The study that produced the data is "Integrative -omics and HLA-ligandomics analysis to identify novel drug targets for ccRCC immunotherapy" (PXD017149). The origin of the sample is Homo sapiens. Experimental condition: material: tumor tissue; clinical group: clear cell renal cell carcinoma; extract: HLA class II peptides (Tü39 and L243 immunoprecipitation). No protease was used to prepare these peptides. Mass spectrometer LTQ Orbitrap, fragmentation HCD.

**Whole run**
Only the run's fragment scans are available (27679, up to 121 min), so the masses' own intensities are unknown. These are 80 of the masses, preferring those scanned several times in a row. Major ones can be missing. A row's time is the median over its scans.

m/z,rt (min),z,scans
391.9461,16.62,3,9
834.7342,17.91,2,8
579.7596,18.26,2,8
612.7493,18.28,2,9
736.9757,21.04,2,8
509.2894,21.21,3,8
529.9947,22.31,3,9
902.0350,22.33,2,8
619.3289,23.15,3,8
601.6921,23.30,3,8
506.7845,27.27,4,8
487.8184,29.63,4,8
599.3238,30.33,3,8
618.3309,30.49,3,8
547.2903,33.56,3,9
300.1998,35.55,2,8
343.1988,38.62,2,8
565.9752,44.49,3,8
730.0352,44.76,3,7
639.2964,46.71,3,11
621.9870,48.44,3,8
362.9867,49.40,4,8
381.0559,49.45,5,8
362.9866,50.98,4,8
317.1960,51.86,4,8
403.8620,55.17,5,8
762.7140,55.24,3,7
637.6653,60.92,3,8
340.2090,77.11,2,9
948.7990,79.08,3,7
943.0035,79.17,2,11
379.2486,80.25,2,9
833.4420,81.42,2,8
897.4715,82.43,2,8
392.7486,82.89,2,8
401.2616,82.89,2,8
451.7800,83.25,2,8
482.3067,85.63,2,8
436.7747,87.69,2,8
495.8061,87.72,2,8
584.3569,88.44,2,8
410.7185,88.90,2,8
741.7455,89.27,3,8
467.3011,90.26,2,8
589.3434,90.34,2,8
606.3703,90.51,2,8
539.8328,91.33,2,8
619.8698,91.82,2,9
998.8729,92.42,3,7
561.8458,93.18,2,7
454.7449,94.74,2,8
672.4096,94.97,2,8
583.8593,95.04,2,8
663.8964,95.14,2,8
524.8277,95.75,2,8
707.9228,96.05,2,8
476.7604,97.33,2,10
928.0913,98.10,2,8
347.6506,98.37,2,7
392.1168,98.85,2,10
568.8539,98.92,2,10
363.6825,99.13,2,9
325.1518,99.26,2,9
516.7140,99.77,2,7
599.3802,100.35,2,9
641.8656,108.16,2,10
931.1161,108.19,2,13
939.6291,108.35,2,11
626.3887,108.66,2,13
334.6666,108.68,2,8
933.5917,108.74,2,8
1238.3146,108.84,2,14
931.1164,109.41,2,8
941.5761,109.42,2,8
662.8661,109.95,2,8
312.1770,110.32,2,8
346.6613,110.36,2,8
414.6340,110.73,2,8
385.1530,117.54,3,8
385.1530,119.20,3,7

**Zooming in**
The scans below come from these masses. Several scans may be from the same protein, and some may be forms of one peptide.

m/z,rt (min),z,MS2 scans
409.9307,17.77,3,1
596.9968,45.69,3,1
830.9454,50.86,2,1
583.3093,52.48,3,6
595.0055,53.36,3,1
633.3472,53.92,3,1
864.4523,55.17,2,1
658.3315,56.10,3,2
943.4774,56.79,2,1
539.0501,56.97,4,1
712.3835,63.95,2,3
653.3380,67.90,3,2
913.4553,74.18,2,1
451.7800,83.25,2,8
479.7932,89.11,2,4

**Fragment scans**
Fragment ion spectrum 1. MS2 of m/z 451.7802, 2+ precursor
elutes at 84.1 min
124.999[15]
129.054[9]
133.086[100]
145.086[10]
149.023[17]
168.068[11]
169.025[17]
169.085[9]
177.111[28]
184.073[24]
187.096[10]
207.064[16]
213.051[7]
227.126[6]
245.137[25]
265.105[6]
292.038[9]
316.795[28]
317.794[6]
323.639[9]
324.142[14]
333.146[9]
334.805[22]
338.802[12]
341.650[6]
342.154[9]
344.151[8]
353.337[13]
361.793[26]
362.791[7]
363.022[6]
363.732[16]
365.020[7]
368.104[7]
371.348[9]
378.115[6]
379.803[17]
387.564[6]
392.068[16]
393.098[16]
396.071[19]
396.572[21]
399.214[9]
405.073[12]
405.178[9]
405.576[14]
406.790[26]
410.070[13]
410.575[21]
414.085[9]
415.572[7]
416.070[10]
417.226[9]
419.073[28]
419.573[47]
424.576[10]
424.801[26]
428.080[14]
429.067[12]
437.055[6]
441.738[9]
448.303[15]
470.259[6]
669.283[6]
Top candidate: no reliable match

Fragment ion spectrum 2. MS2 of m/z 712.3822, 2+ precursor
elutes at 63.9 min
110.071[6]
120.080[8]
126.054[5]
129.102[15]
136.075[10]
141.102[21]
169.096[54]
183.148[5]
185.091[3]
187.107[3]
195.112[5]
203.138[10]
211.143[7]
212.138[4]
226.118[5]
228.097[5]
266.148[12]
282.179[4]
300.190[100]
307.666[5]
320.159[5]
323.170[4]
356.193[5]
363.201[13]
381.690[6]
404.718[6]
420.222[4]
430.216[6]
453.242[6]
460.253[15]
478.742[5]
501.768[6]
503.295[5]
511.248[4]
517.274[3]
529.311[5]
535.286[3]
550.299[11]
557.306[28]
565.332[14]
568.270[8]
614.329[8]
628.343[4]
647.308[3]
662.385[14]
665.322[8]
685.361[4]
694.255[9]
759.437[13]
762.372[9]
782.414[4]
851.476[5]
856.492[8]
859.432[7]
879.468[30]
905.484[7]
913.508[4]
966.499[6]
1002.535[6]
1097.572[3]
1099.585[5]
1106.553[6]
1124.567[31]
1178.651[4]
Top candidate: ASSPPAGPPPPPAPAL - 0.99
Protein: Mitochondrial import receptor subunit TOM40 homolog (TOMM40, O96008)
Matched peaks:
| m/z | ion |
|---|---|
| 203.138 | y2 |
| 300.190 | y3 |
| 565.332 | y6 |
| 662.385 | y7 |
| 759.437 | y8 |
| 856.492 | y9 |
| 913.508 | y10 |
| 1178.651 | y13 |
| 511.248 | b6 |
| 568.270 | b7 |
| 665.322 | b8 |
| 762.372 | b9 |
| 859.432 | b10 |
| 1124.567 | b13 |
| 282.179 | y3-H2O |
| 228.097 | b3-H2O |
| 647.308 | b8-H2O |
| 1106.553 | b13-H2O |
| 226.118 | int. PAG |
| 266.148 | int. PPA |
| 323.170 | int. PPAG |
| 363.201 | int. PPPA |
| 420.222 | int. PPAGP |
| 460.253 | int. PPPPA |
| 517.274 | int. PPAGPP |
| 557.306 | int. PPPPPA |

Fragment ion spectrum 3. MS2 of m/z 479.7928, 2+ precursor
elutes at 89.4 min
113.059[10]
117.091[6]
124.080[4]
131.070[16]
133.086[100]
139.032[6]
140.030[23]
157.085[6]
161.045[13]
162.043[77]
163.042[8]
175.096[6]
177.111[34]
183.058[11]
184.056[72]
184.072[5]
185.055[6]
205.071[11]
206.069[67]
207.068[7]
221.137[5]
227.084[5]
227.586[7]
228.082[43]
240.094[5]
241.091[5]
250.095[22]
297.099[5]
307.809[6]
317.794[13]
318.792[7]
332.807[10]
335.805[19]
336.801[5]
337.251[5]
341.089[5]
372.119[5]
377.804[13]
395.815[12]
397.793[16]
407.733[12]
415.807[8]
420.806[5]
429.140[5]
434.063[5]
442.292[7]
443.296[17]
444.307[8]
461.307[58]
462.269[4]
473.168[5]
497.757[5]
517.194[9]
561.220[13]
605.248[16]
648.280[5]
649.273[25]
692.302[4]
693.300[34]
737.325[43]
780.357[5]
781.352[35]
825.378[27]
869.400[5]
Top candidate: not identified

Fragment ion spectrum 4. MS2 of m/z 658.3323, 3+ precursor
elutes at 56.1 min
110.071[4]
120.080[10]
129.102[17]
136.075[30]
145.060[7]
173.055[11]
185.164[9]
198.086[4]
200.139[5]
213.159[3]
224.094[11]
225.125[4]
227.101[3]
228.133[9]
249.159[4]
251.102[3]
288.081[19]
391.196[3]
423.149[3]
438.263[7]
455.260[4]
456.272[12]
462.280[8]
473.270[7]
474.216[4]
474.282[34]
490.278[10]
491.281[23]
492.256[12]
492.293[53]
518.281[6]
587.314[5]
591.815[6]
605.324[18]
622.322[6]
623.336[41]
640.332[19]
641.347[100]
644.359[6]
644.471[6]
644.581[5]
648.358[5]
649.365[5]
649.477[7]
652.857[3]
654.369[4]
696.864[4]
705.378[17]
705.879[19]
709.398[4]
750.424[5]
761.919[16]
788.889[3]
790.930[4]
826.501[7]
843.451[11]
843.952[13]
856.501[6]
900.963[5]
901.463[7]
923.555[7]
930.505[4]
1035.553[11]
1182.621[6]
Top candidate: DGDYINIFPKRKAAYDS - 0.90
Protein: Adhesion G protein-coupled receptor L4 (ADGRL4, Q9HBW9)
Matched peaks:
| m/z | ion |
|---|---|
| 1035.553 | y9 |
| 518.281 | y9++ |
| 1182.621 | y10 |
| 591.815 | y10++ |
| 648.358 | y11++ |
| 705.378 | y12++ |
| 761.919 | y13++ |
| 843.451 | y14++ |
| 900.963 | y15++ |
| 173.055 | b2 |
| 288.081 | b3 |
| 696.864 | y12-NH3++ |
| 145.060 | a2 |
| 391.196 | int. YIN |
| 120.080 | immonium F |
| 136.075 | immonium Y |
| 705.879 | y12++ isotope |
| 843.952 | y14++ isotope |
| 901.463 | y15++ isotope |

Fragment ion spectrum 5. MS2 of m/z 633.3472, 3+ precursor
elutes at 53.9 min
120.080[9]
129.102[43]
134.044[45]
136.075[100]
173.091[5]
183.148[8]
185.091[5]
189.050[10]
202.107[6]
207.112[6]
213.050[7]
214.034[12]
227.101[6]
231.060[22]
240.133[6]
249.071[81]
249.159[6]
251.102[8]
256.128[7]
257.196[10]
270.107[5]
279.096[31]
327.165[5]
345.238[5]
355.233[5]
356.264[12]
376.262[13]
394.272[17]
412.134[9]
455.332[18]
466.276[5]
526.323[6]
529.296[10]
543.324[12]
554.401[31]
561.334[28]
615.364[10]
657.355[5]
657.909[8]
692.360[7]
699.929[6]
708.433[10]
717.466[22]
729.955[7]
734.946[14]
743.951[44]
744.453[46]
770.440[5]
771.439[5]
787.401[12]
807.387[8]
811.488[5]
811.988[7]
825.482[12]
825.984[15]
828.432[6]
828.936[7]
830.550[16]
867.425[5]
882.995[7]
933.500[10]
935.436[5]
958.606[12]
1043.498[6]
Top candidate: KKVVVYLQKLDTAYDD - 0.99
Protein: Dipeptidyl peptidase 1 (CTSC, P53634)
Matched peaks:
| m/z | ion |
|---|---|
| 134.044 | y1 |
| 249.071 | y2 |
| 412.134 | y3 |
| 257.196 | b2 |
| 129.102 | b2++ |
| 356.264 | b3 |
| 455.332 | b4 |
| 554.401 | b5 |
| 717.466 | b6 |
| 830.550 | b7 |
| 958.606 | b8 |
| 657.909 | b11++ |
| 708.433 | b12++ |
| 743.951 | b13++ |
| 825.482 | b14++ |
| 882.995 | b15++ |
| 231.060 | y2-H2O |
| 734.946 | b13-H2O++ |
| 173.091 | int. TA |
| 251.102 | int. YD-CO |
| 279.096 | int. YD |
| 136.075 | immonium Y |
| 744.453 | b13++ isotope |
| 825.984 | b14++ isotope |

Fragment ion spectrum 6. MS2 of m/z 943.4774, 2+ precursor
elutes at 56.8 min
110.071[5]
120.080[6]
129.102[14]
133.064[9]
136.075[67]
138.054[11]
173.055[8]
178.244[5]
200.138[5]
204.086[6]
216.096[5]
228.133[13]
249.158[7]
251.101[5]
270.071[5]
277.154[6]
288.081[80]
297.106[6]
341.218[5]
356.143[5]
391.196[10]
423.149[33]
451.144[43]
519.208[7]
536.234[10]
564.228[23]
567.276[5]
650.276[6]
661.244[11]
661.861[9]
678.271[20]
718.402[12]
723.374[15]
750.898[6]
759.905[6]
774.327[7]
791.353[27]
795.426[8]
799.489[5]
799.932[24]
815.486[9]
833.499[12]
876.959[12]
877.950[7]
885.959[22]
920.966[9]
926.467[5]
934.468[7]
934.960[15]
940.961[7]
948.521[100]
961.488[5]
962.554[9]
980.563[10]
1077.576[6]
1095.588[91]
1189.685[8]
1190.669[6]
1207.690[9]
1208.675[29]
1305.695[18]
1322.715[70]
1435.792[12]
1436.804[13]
Compared with scan 4, the neutral mass is about 87.03 Da lighter. Recurring here: scan 4's b2 and b3. Shifted by that mass, divided by the ion's charge: scan 4's y9 to 948.521 (y8 here), y10 to 1095.588 (y9 here), y12++ to 661.861 (y11++ here), y13++ to 718.402 (y12++ here), y14++ to 799.932 (y13++ here).
Top candidate: DGDYINIFPKRKAAYD - 0.99
Protein: Adhesion G protein-coupled receptor L4 (ADGRL4, Q9HBW9)
Matched peaks:
| m/z | ion |
|---|---|
| 297.106 | y2 |
| 567.276 | y5 |
| 723.374 | y6 |
| 948.521 | y8 |
| 1095.588 | y9 |
| 1208.675 | y10 |
| 1322.715 | y11 |
| 661.861 | y11++ |
| 1435.792 | y12 |
| 718.402 | y12++ |
| 799.932 | y13++ |
| 885.959 | y15++ |
| 173.055 | b2 |
| 288.081 | b3 |
| 451.144 | b4 |
| 564.228 | b5 |
| 678.271 | b6 |
| 791.353 | b7 |
| 759.905 | b13++ |
| 795.426 | b14++ |
| 876.959 | b15++ |
| 1077.576 | y9-H2O |
| 1190.669 | y10-H2O |
| 1305.695 | y11-NH3 |
| 270.071 | b3-H2O |
| 661.244 | b6-NH3 |
| 774.327 | b7-NH3 |
| 750.898 | b13-H2O++ |
| 423.149 | a4 |
| 536.234 | a5 |
| 650.276 | a6 |
| 934.468 | prec-H2O++ |
| 934.960 | prec-NH3++ |
| 200.138 | int. KA |
| 228.133 | int. IN |
| 249.158 | int. YI-CO |
| 277.154 | int. YI |
| 341.218 | int. INI |
| 391.196 | int. YIN |
| 120.080 | immonium F |
| 136.075 | immonium Y |
| 1436.804 | y12 isotope |

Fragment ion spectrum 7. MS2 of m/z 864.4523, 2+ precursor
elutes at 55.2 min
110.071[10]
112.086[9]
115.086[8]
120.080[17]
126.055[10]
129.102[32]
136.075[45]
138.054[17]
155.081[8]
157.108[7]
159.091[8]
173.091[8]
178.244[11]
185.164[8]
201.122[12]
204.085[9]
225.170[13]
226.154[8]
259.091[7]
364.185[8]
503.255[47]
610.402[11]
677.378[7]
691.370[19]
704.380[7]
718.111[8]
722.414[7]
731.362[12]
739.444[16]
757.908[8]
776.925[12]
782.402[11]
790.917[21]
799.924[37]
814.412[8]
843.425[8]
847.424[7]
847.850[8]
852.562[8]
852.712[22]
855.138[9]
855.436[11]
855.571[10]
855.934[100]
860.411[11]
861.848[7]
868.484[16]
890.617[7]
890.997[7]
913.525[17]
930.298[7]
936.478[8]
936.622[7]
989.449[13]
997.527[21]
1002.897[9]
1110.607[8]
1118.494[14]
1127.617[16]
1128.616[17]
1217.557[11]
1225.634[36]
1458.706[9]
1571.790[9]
Top candidate: RIQLVEEELDRAQE - 0.99
Protein: Tropomyosin beta chain (TPM2, P07951) (or a close relative)
Matched peaks:
| m/z | ion |
|---|---|
| 503.255 | y4 |
| 731.362 | y6 |
| 860.411 | y7 |
| 989.449 | y8 |
| 1118.494 | y9 |
| 1217.557 | y10 |
| 1458.706 | y12 |
| 1571.790 | y13 |
| 610.402 | b5 |
| 739.444 | b6 |
| 868.484 | b7 |
| 997.527 | b8 |
| 1110.607 | b9 |
| 1225.634 | b10 |
| 691.370 | b11++ |
| 790.917 | b13++ |
| 259.091 | y2-NH3 |
| 722.414 | b6-NH3 |
| 782.402 | b13-NH3++ |
| 855.436 | prec-H2O++ |
| 855.934 | prec-NH3++ |
| 112.086 | immonium R-NH3 |

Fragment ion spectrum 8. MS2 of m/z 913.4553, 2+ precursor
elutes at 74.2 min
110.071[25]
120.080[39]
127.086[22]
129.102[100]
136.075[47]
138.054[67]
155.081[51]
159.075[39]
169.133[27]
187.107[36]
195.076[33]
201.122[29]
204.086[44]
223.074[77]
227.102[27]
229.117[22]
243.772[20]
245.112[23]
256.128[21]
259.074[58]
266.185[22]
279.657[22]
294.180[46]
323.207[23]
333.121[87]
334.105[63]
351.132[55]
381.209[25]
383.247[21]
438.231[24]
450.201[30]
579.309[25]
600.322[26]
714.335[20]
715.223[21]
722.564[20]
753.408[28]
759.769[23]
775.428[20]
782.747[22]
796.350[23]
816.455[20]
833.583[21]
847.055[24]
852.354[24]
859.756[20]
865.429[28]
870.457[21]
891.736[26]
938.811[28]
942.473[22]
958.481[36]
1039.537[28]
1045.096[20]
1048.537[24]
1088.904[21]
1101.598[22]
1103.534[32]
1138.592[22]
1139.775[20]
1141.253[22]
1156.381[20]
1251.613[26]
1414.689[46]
Top candidate: DLGPPVSGPPLATSSVQM[Oxidation]G - 0.90
Protein: AP-1 complex subunit beta-1 (AP1B1, Q10567)
Matched peaks:
| m/z | ion |
|---|---|
| 223.074 | y2 |
| 351.132 | y3 |
| 450.201 | y4 |
| 796.350 | y8 |
| 1103.534 | y11 |
| 229.117 | b2 |
| 579.309 | b6 |
| 1101.598 | b12 |
| 159.075 | y2-CH4SO |
| 333.121 | y3-H2O |
| 334.105 | y3-NH3 |
| 1039.537 | y11-CH4SO |
| 201.122 | a2 |

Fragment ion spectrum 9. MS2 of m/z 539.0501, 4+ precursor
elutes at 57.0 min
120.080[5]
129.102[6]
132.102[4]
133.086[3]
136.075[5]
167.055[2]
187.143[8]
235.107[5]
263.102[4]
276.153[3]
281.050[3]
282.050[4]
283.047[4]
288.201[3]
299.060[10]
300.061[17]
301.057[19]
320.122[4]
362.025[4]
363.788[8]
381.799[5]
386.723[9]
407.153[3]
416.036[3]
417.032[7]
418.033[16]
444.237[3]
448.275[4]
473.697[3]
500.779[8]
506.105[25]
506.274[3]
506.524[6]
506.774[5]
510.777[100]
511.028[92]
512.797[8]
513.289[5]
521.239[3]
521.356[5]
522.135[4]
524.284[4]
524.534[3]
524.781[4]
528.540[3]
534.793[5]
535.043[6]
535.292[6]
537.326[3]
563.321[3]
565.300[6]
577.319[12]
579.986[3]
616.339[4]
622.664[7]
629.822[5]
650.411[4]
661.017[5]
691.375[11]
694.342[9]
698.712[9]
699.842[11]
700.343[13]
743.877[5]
Top candidate: RRIQLVEEELDRAQERL - 0.99
Protein: Tropomyosin beta chain (TPM2, P07951) (or a close relative)
Matched peaks:
| m/z | ion |
|---|---|
| 132.102 | y1 |
| 288.201 | y2 |
| 616.339 | y5 |
| 386.723 | y6++ |
| 444.237 | y7++ |
| 500.779 | y8++ |
| 565.300 | y9++ |
| 629.822 | y10++ |
| 694.342 | y11++ |
| 743.877 | y12++ |
| 448.275 | b7++ |
| 512.797 | b8++ |
| 577.319 | b9++ |
| 691.375 | b11++ |
| 513.289 | b12+++ |
| 622.664 | b15+++ |
| 537.326 | b4-NH3 |
| 650.411 | b5-NH3 |
| 534.793 | prec-NH3++++ |
| 535.043 | prec-NH3++++ isotope |
| 535.292 | prec-NH3++++ 2nd isotope |

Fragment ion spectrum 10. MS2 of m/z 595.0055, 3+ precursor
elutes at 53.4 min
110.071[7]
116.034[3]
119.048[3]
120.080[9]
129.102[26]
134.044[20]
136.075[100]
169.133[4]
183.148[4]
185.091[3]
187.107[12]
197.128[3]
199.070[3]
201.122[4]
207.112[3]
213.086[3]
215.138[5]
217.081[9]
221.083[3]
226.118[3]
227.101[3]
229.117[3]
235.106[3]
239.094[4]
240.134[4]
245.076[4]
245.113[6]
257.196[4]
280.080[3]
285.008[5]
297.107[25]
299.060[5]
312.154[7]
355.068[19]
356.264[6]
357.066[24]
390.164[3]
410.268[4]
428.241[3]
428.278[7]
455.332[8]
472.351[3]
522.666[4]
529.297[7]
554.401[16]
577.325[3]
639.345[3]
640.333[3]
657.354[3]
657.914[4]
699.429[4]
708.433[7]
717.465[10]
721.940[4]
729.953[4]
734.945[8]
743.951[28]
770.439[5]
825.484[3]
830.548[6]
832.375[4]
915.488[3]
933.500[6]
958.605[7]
Against scan 5, the neutral mass is about 115.03 Da lighter. Recurring here: that scan's b6, b7, b8, b11++, b12++, b13++, b14++ and y1. Moved by the same mass: that scan's y3 to 297.107 (y2 here).
Top candidate: KKVVVYLQKLDTAYD - 0.99
Protein: Dipeptidyl peptidase 1 (CTSC, P53634)
Matched peaks:
| m/z | ion |
|---|---|
| 134.044 | y1 |
| 297.107 | y2 |
| 257.196 | b2 |
| 129.102 | b2++ |
| 356.264 | b3 |
| 455.332 | b4 |
| 554.401 | b5 |
| 717.465 | b6 |
| 830.548 | b7 |
| 958.605 | b8 |
| 657.914 | b11++ |
| 708.433 | b12++ |
| 743.951 | b13++ |
| 825.484 | b14++ |
| 116.034 | y1-H2O |
| 699.429 | b12-H2O++ |
| 734.945 | b13-H2O++ |
| 199.070 | int. DT-H2O |
| 201.122 | int. LD-CO |
| 207.112 | int. AY-CO |
| 217.081 | int. DT |
| 229.117 | int. LD |
| 235.106 | int. AY |
| 136.075 | immonium Y |

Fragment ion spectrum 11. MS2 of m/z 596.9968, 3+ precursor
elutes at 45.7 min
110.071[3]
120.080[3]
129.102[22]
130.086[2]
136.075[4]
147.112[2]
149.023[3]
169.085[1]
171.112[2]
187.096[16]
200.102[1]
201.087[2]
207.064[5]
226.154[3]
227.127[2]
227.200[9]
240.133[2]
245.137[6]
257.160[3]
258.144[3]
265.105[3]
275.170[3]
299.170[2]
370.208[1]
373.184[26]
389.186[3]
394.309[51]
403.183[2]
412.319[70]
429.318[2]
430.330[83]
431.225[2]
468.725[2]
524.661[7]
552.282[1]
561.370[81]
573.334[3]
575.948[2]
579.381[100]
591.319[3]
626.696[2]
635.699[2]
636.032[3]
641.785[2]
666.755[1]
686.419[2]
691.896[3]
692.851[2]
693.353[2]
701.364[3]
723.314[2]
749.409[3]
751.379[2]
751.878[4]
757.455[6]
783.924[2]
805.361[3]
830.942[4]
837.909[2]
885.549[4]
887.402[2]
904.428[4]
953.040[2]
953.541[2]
Top candidate: KYDHNFVKAINAIQK - 0.90
Protein: Dipeptidyl peptidase 1 (CTSC, P53634)
Matched peaks:
| m/z | ion |
|---|---|
| 147.112 | y1 |
| 275.170 | y2 |
| 573.334 | y5 |
| 686.419 | y6 |
| 757.455 | y7 |
| 885.549 | y8 |
| 691.896 | y12++ |
| 749.409 | y13++ |
| 830.942 | y14++ |
| 805.361 | b6 |
| 403.183 | b6++ |
| 904.428 | b7 |
| 552.282 | b9++ |
| 701.364 | b12++ |
| 129.102 | y1-H2O |
| 130.086 | y1-NH3 |
| 257.160 | y2-H2O |
| 258.144 | y2-NH3 |
| 887.402 | b7-NH3 |
| 692.851 | b12-NH3++ |
| 591.319 | prec-NH3+++ |
| 110.071 | immonium H |
| 120.080 | immonium F |
| 136.075 | immonium Y |
| 693.353 | b12-NH3++ isotope |

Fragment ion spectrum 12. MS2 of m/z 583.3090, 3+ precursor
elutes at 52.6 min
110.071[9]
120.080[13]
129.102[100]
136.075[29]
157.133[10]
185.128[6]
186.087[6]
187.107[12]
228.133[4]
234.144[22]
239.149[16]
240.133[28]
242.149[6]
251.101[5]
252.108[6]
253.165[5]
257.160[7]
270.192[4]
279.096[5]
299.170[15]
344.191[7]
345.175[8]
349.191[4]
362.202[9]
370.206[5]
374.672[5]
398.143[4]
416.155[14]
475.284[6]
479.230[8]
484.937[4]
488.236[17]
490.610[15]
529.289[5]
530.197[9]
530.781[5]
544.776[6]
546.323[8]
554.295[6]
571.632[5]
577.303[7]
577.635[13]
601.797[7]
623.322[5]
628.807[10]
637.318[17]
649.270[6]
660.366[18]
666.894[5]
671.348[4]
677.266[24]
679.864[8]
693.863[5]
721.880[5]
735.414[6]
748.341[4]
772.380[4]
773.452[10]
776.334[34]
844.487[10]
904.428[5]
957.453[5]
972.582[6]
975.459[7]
Top candidate: YDHNFVKAINAIQKS - 0.99
Protein: Dipeptidyl peptidase 1 (CTSC, P53634)
Matched peaks:
| m/z | ion |
|---|---|
| 234.144 | y2 |
| 362.202 | y3 |
| 475.284 | y4 |
| 546.323 | y5 |
| 660.366 | y6 |
| 773.452 | y7 |
| 844.487 | y8 |
| 972.582 | y9 |
| 735.414 | y13++ |
| 490.610 | y13+++ |
| 279.096 | b2 |
| 416.155 | b3 |
| 530.197 | b4 |
| 677.266 | b5 |
| 776.334 | b6 |
| 904.428 | b7 |
| 975.459 | b8 |
| 488.236 | b8++ |
| 544.776 | b9++ |
| 601.797 | b10++ |
| 637.318 | b11++ |
| 693.863 | b12++ |
| 344.191 | y3-H2O |
| 345.175 | y3-NH3 |
| 398.143 | b3-H2O |
| 957.453 | b8-H2O |
| 479.230 | b8-H2O++ |
| 628.807 | b11-NH3++ |
| 251.101 | a2 |
| 649.270 | a5 |
| 748.341 | a6 |
| 577.303 | prec-H2O+++ |
| 577.635 | prec-NH3+++ |
| 157.133 | int. AI-CO |
| 185.128 | int. AI |
| 186.087 | int. NA |
| 228.133 | int. IN |
| 242.149 | int. IQ |
| 252.108 | int. HN |
| 257.160 | int. QK |
| 299.170 | int. AIN |
| 370.206 | int. AINA |
| 110.071 | immonium H |
| 120.080 | immonium F |
| 136.075 | immonium Y |

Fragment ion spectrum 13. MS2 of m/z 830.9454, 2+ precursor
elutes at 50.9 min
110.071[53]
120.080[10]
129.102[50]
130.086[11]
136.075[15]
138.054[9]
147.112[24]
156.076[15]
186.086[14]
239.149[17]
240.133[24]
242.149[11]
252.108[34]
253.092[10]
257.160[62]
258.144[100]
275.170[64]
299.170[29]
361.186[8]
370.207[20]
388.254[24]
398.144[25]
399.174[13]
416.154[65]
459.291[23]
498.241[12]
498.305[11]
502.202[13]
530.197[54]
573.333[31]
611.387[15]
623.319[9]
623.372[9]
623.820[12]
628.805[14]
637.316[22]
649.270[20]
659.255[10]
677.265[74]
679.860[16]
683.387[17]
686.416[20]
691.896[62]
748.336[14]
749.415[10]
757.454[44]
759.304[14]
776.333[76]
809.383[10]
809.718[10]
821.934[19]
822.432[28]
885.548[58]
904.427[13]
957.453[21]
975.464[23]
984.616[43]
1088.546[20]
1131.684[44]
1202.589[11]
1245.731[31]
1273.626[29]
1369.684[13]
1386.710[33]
Relative to scan 12, this peptide measures about 87.03 Da lighter. Shared peaks include scan 12's b3, b4, b5, b6, b7, b8 and b11++. Shifted by that mass: scan 12's y2 to 147.112 (y1 here), y3 to 275.170 (y2 here), y4 to 388.254 (y3 here), y5 to 459.291 (y4 here), y6 to 573.333 (y5 here).
Top candidate: YDHNFVKAINAIQK - 0.99
Protein: Dipeptidyl peptidase 1 (CTSC, P53634)
Matched peaks:
| m/z | ion |
|---|---|
| 147.112 | y1 |
| 275.170 | y2 |
| 388.254 | y3 |
| 459.291 | y4 |
| 573.333 | y5 |
| 686.416 | y6 |
| 757.454 | y7 |
| 885.548 | y8 |
| 984.616 | y9 |
| 1131.684 | y10 |
| 1245.731 | y11 |
| 623.372 | y11++ |
| 691.896 | y12++ |
| 749.415 | y13++ |
| 416.154 | b3 |
| 530.197 | b4 |
| 677.265 | b5 |
| 776.333 | b6 |
| 904.427 | b7 |
| 975.464 | b8 |
| 1088.546 | b9 |
| 1202.589 | b10 |
| 1273.626 | b11 |
| 637.316 | b11++ |
| 1386.710 | b12 |
| 129.102 | y1-H2O |
| 130.086 | y1-NH3 |
| 257.160 | y2-H2O |
| 258.144 | y2-NH3 |
| 683.387 | y12-NH3++ |
| 398.144 | b3-H2O |
| 659.255 | b5-H2O |
| 759.304 | b6-NH3 |
| 957.453 | b8-H2O |
| 628.805 | b11-NH3++ |
| 1369.684 | b12-NH3 |
| 502.202 | a4 |
| 649.270 | a5 |
| 748.336 | a6 |
| 821.934 | prec-H2O++ |
| 822.432 | prec-NH3++ |
| 186.086 | int. NA |
| 242.149 | int. IQ |
| 252.108 | int. HN |
| 253.092 | int. DH |
| 299.170 | int. AIN |
| 361.186 | int. NFV |
| 370.207 | int. AINA |
| 399.174 | int. HNF |
| 498.241 | int. HNFV |
| 110.071 | immonium H |
| 120.080 | immonium F |
| 136.075 | immonium Y |

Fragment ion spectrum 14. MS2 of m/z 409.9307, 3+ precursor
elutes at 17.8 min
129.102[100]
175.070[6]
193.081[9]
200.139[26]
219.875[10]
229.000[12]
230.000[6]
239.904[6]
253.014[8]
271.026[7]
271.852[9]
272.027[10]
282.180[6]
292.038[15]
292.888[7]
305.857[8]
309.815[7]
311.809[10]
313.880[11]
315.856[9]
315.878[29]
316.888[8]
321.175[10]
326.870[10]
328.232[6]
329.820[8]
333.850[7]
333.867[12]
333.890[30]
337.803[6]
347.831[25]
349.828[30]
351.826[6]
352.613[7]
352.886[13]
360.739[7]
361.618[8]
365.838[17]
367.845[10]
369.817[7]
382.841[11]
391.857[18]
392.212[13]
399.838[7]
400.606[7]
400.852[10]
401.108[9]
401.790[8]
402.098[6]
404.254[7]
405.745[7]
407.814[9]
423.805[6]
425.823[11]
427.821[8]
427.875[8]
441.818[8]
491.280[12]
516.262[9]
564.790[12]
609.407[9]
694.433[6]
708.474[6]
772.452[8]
Top candidate: KAKKPALVAKSS - 0.90
Protein: Elongation factor 1-beta (EEF1B2, P24534) (or a close relative)
Matched peaks:
| m/z | ion |
|---|---|
| 193.081 | y2 |
| 321.175 | y3 |
| 392.212 | y4 |
| 491.280 | y5 |
| 772.452 | y8 |
| 200.139 | b2 |
| 328.232 | b3 |
| 175.070 | y2-H2O |
| 360.739 | b7-NH3++ |
| 404.254 | prec-NH3+++ |

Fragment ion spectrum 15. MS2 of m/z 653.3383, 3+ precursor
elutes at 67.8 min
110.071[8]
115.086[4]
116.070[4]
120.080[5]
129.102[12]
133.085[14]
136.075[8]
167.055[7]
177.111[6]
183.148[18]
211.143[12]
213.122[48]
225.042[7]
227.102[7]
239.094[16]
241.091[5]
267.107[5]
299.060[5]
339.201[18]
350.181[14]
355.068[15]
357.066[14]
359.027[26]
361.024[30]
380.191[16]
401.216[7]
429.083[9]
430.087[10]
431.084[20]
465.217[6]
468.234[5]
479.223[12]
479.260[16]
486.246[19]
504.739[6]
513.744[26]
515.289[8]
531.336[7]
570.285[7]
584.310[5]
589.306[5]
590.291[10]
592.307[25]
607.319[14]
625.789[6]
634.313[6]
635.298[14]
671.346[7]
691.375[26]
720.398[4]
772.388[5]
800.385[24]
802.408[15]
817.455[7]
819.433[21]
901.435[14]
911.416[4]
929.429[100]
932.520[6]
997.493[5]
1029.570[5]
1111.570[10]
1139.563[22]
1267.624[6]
Top candidate: PVPSASDFQPLRYLDGVP - 0.60
Protein: Zinc finger protein GLIS2 (GLIS2, Q9BZE0), if the peptide is right
Matched peaks:
| m/z | ion |
|---|---|
| 116.070 | y1 |
| 819.433 | y7 |
| 932.520 | y8 |
| 1029.570 | y9 |
| 515.289 | y9++ |
| 929.429 | b9 |
| 1139.563 | b11 |
| 802.408 | y7-NH3 |
| 401.216 | y7-H2O++ |
| 911.416 | b9-H2O |
| 901.435 | a9 |
| 1111.570 | a11 |
| 339.201 | int. QPL |
| 120.080 | immonium F |
| 136.075 | immonium Y |

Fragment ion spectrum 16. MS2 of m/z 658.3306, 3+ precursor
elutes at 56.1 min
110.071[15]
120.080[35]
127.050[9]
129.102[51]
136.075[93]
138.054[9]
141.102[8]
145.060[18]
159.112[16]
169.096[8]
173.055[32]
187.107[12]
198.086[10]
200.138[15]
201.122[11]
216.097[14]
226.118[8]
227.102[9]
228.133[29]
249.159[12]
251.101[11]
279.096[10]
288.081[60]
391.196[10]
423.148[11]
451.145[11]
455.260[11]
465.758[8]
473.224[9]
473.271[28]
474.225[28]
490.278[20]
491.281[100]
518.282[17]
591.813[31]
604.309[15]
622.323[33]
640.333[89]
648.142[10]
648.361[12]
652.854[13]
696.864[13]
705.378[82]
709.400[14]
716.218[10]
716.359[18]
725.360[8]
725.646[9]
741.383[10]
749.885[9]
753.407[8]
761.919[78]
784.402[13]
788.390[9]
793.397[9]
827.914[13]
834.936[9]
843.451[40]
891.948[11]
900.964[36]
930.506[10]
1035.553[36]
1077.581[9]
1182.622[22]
Same precursor as scan 4 and at about the same time. Recurring here: that scan's y9++, y10, y10++, y11++, y12++, y13++, y14++ and y15++.
Top candidate: DGDYINIFPKRKAAYDS - 0.90
Protein: Adhesion G protein-coupled receptor L4 (ADGRL4, Q9HBW9)
Matched peaks:
| m/z | ion |
|---|---|
| 1035.553 | y9 |
| 518.282 | y9++ |
| 1182.622 | y10 |
| 591.813 | y10++ |
| 648.361 | y11++ |
| 705.378 | y12++ |
| 761.919 | y13++ |
| 843.451 | y14++ |
| 900.964 | y15++ |
| 173.055 | b2 |
| 288.081 | b3 |
| 451.145 | b4 |
| 696.864 | y12-NH3++ |
| 753.407 | y13-NH3++ |
| 834.936 | y14-NH3++ |
| 145.060 | a2 |
| 423.148 | a4 |
| 200.138 | int. KA |
| 228.133 | int. IN |
| 251.101 | int. DY-CO |
| 279.096 | int. DY |
| 391.196 | int. YIN |
| 120.080 | immonium F |
| 136.075 | immonium Y |

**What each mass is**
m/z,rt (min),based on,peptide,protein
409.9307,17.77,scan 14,KAKKPALVAKSS,EEF1B2 (or a close relative)
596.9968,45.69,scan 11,KYDHNFVKAINAIQK,CTSC
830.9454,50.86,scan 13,YDHNFVKAINAIQK,CTSC
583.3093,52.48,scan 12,YDHNFVKAINAIQKS,CTSC
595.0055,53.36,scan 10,KKVVVYLQKLDTAYD,CTSC
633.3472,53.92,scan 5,KKVVVYLQKLDTAYDD,CTSC
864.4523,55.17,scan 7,RIQLVEEELDRAQE,TPM2 (or a close relative)
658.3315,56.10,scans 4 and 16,DGDYINIFPKRKAAYDS,ADGRL4
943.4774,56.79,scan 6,DGDYINIFPKRKAAYD,ADGRL4
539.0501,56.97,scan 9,RRIQLVEEELDRAQERL,TPM2 (or a close relative)
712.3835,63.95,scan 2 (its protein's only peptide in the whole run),ASSPPAGPPPPPAPAL,TOMM40 (rests on one peptide)
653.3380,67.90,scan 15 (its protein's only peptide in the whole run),PVPSASDFQPLRYLDGVP (uncertain),"GLIS2, if the peptide is right (rests on one peptide)"
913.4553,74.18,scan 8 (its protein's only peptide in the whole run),DLGPPVSGPPLATSSVQM[Oxidation]G,AP1B1 (rests on one peptide)
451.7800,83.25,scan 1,"likely an ethoxylated polymer, one of a series with steps of C2H4O",-
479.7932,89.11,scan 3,"likely an ethoxylated polymer, one of a series with steps of C2H4O",-

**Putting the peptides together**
- Scans 4, 6 and 16: 2 peptides of Adhesion G protein-coupled receptor L4 (ADGRL4, Q9HBW9). These scans cover residues 275-291 of its 690 residues.
- Scans 5, 10, 11, 12 and 13: 5 peptides of Dipeptidyl peptidase 1 (CTSC, P53634). These scans cover residues 62-77 and 169-184 of its 463 residues.
- Scans 7 and 9: 2 peptides of Tropomyosin beta chain (TPM2, P07951). These scans cover residues 90-106 of its 284 residues. Each could also come from a close relative.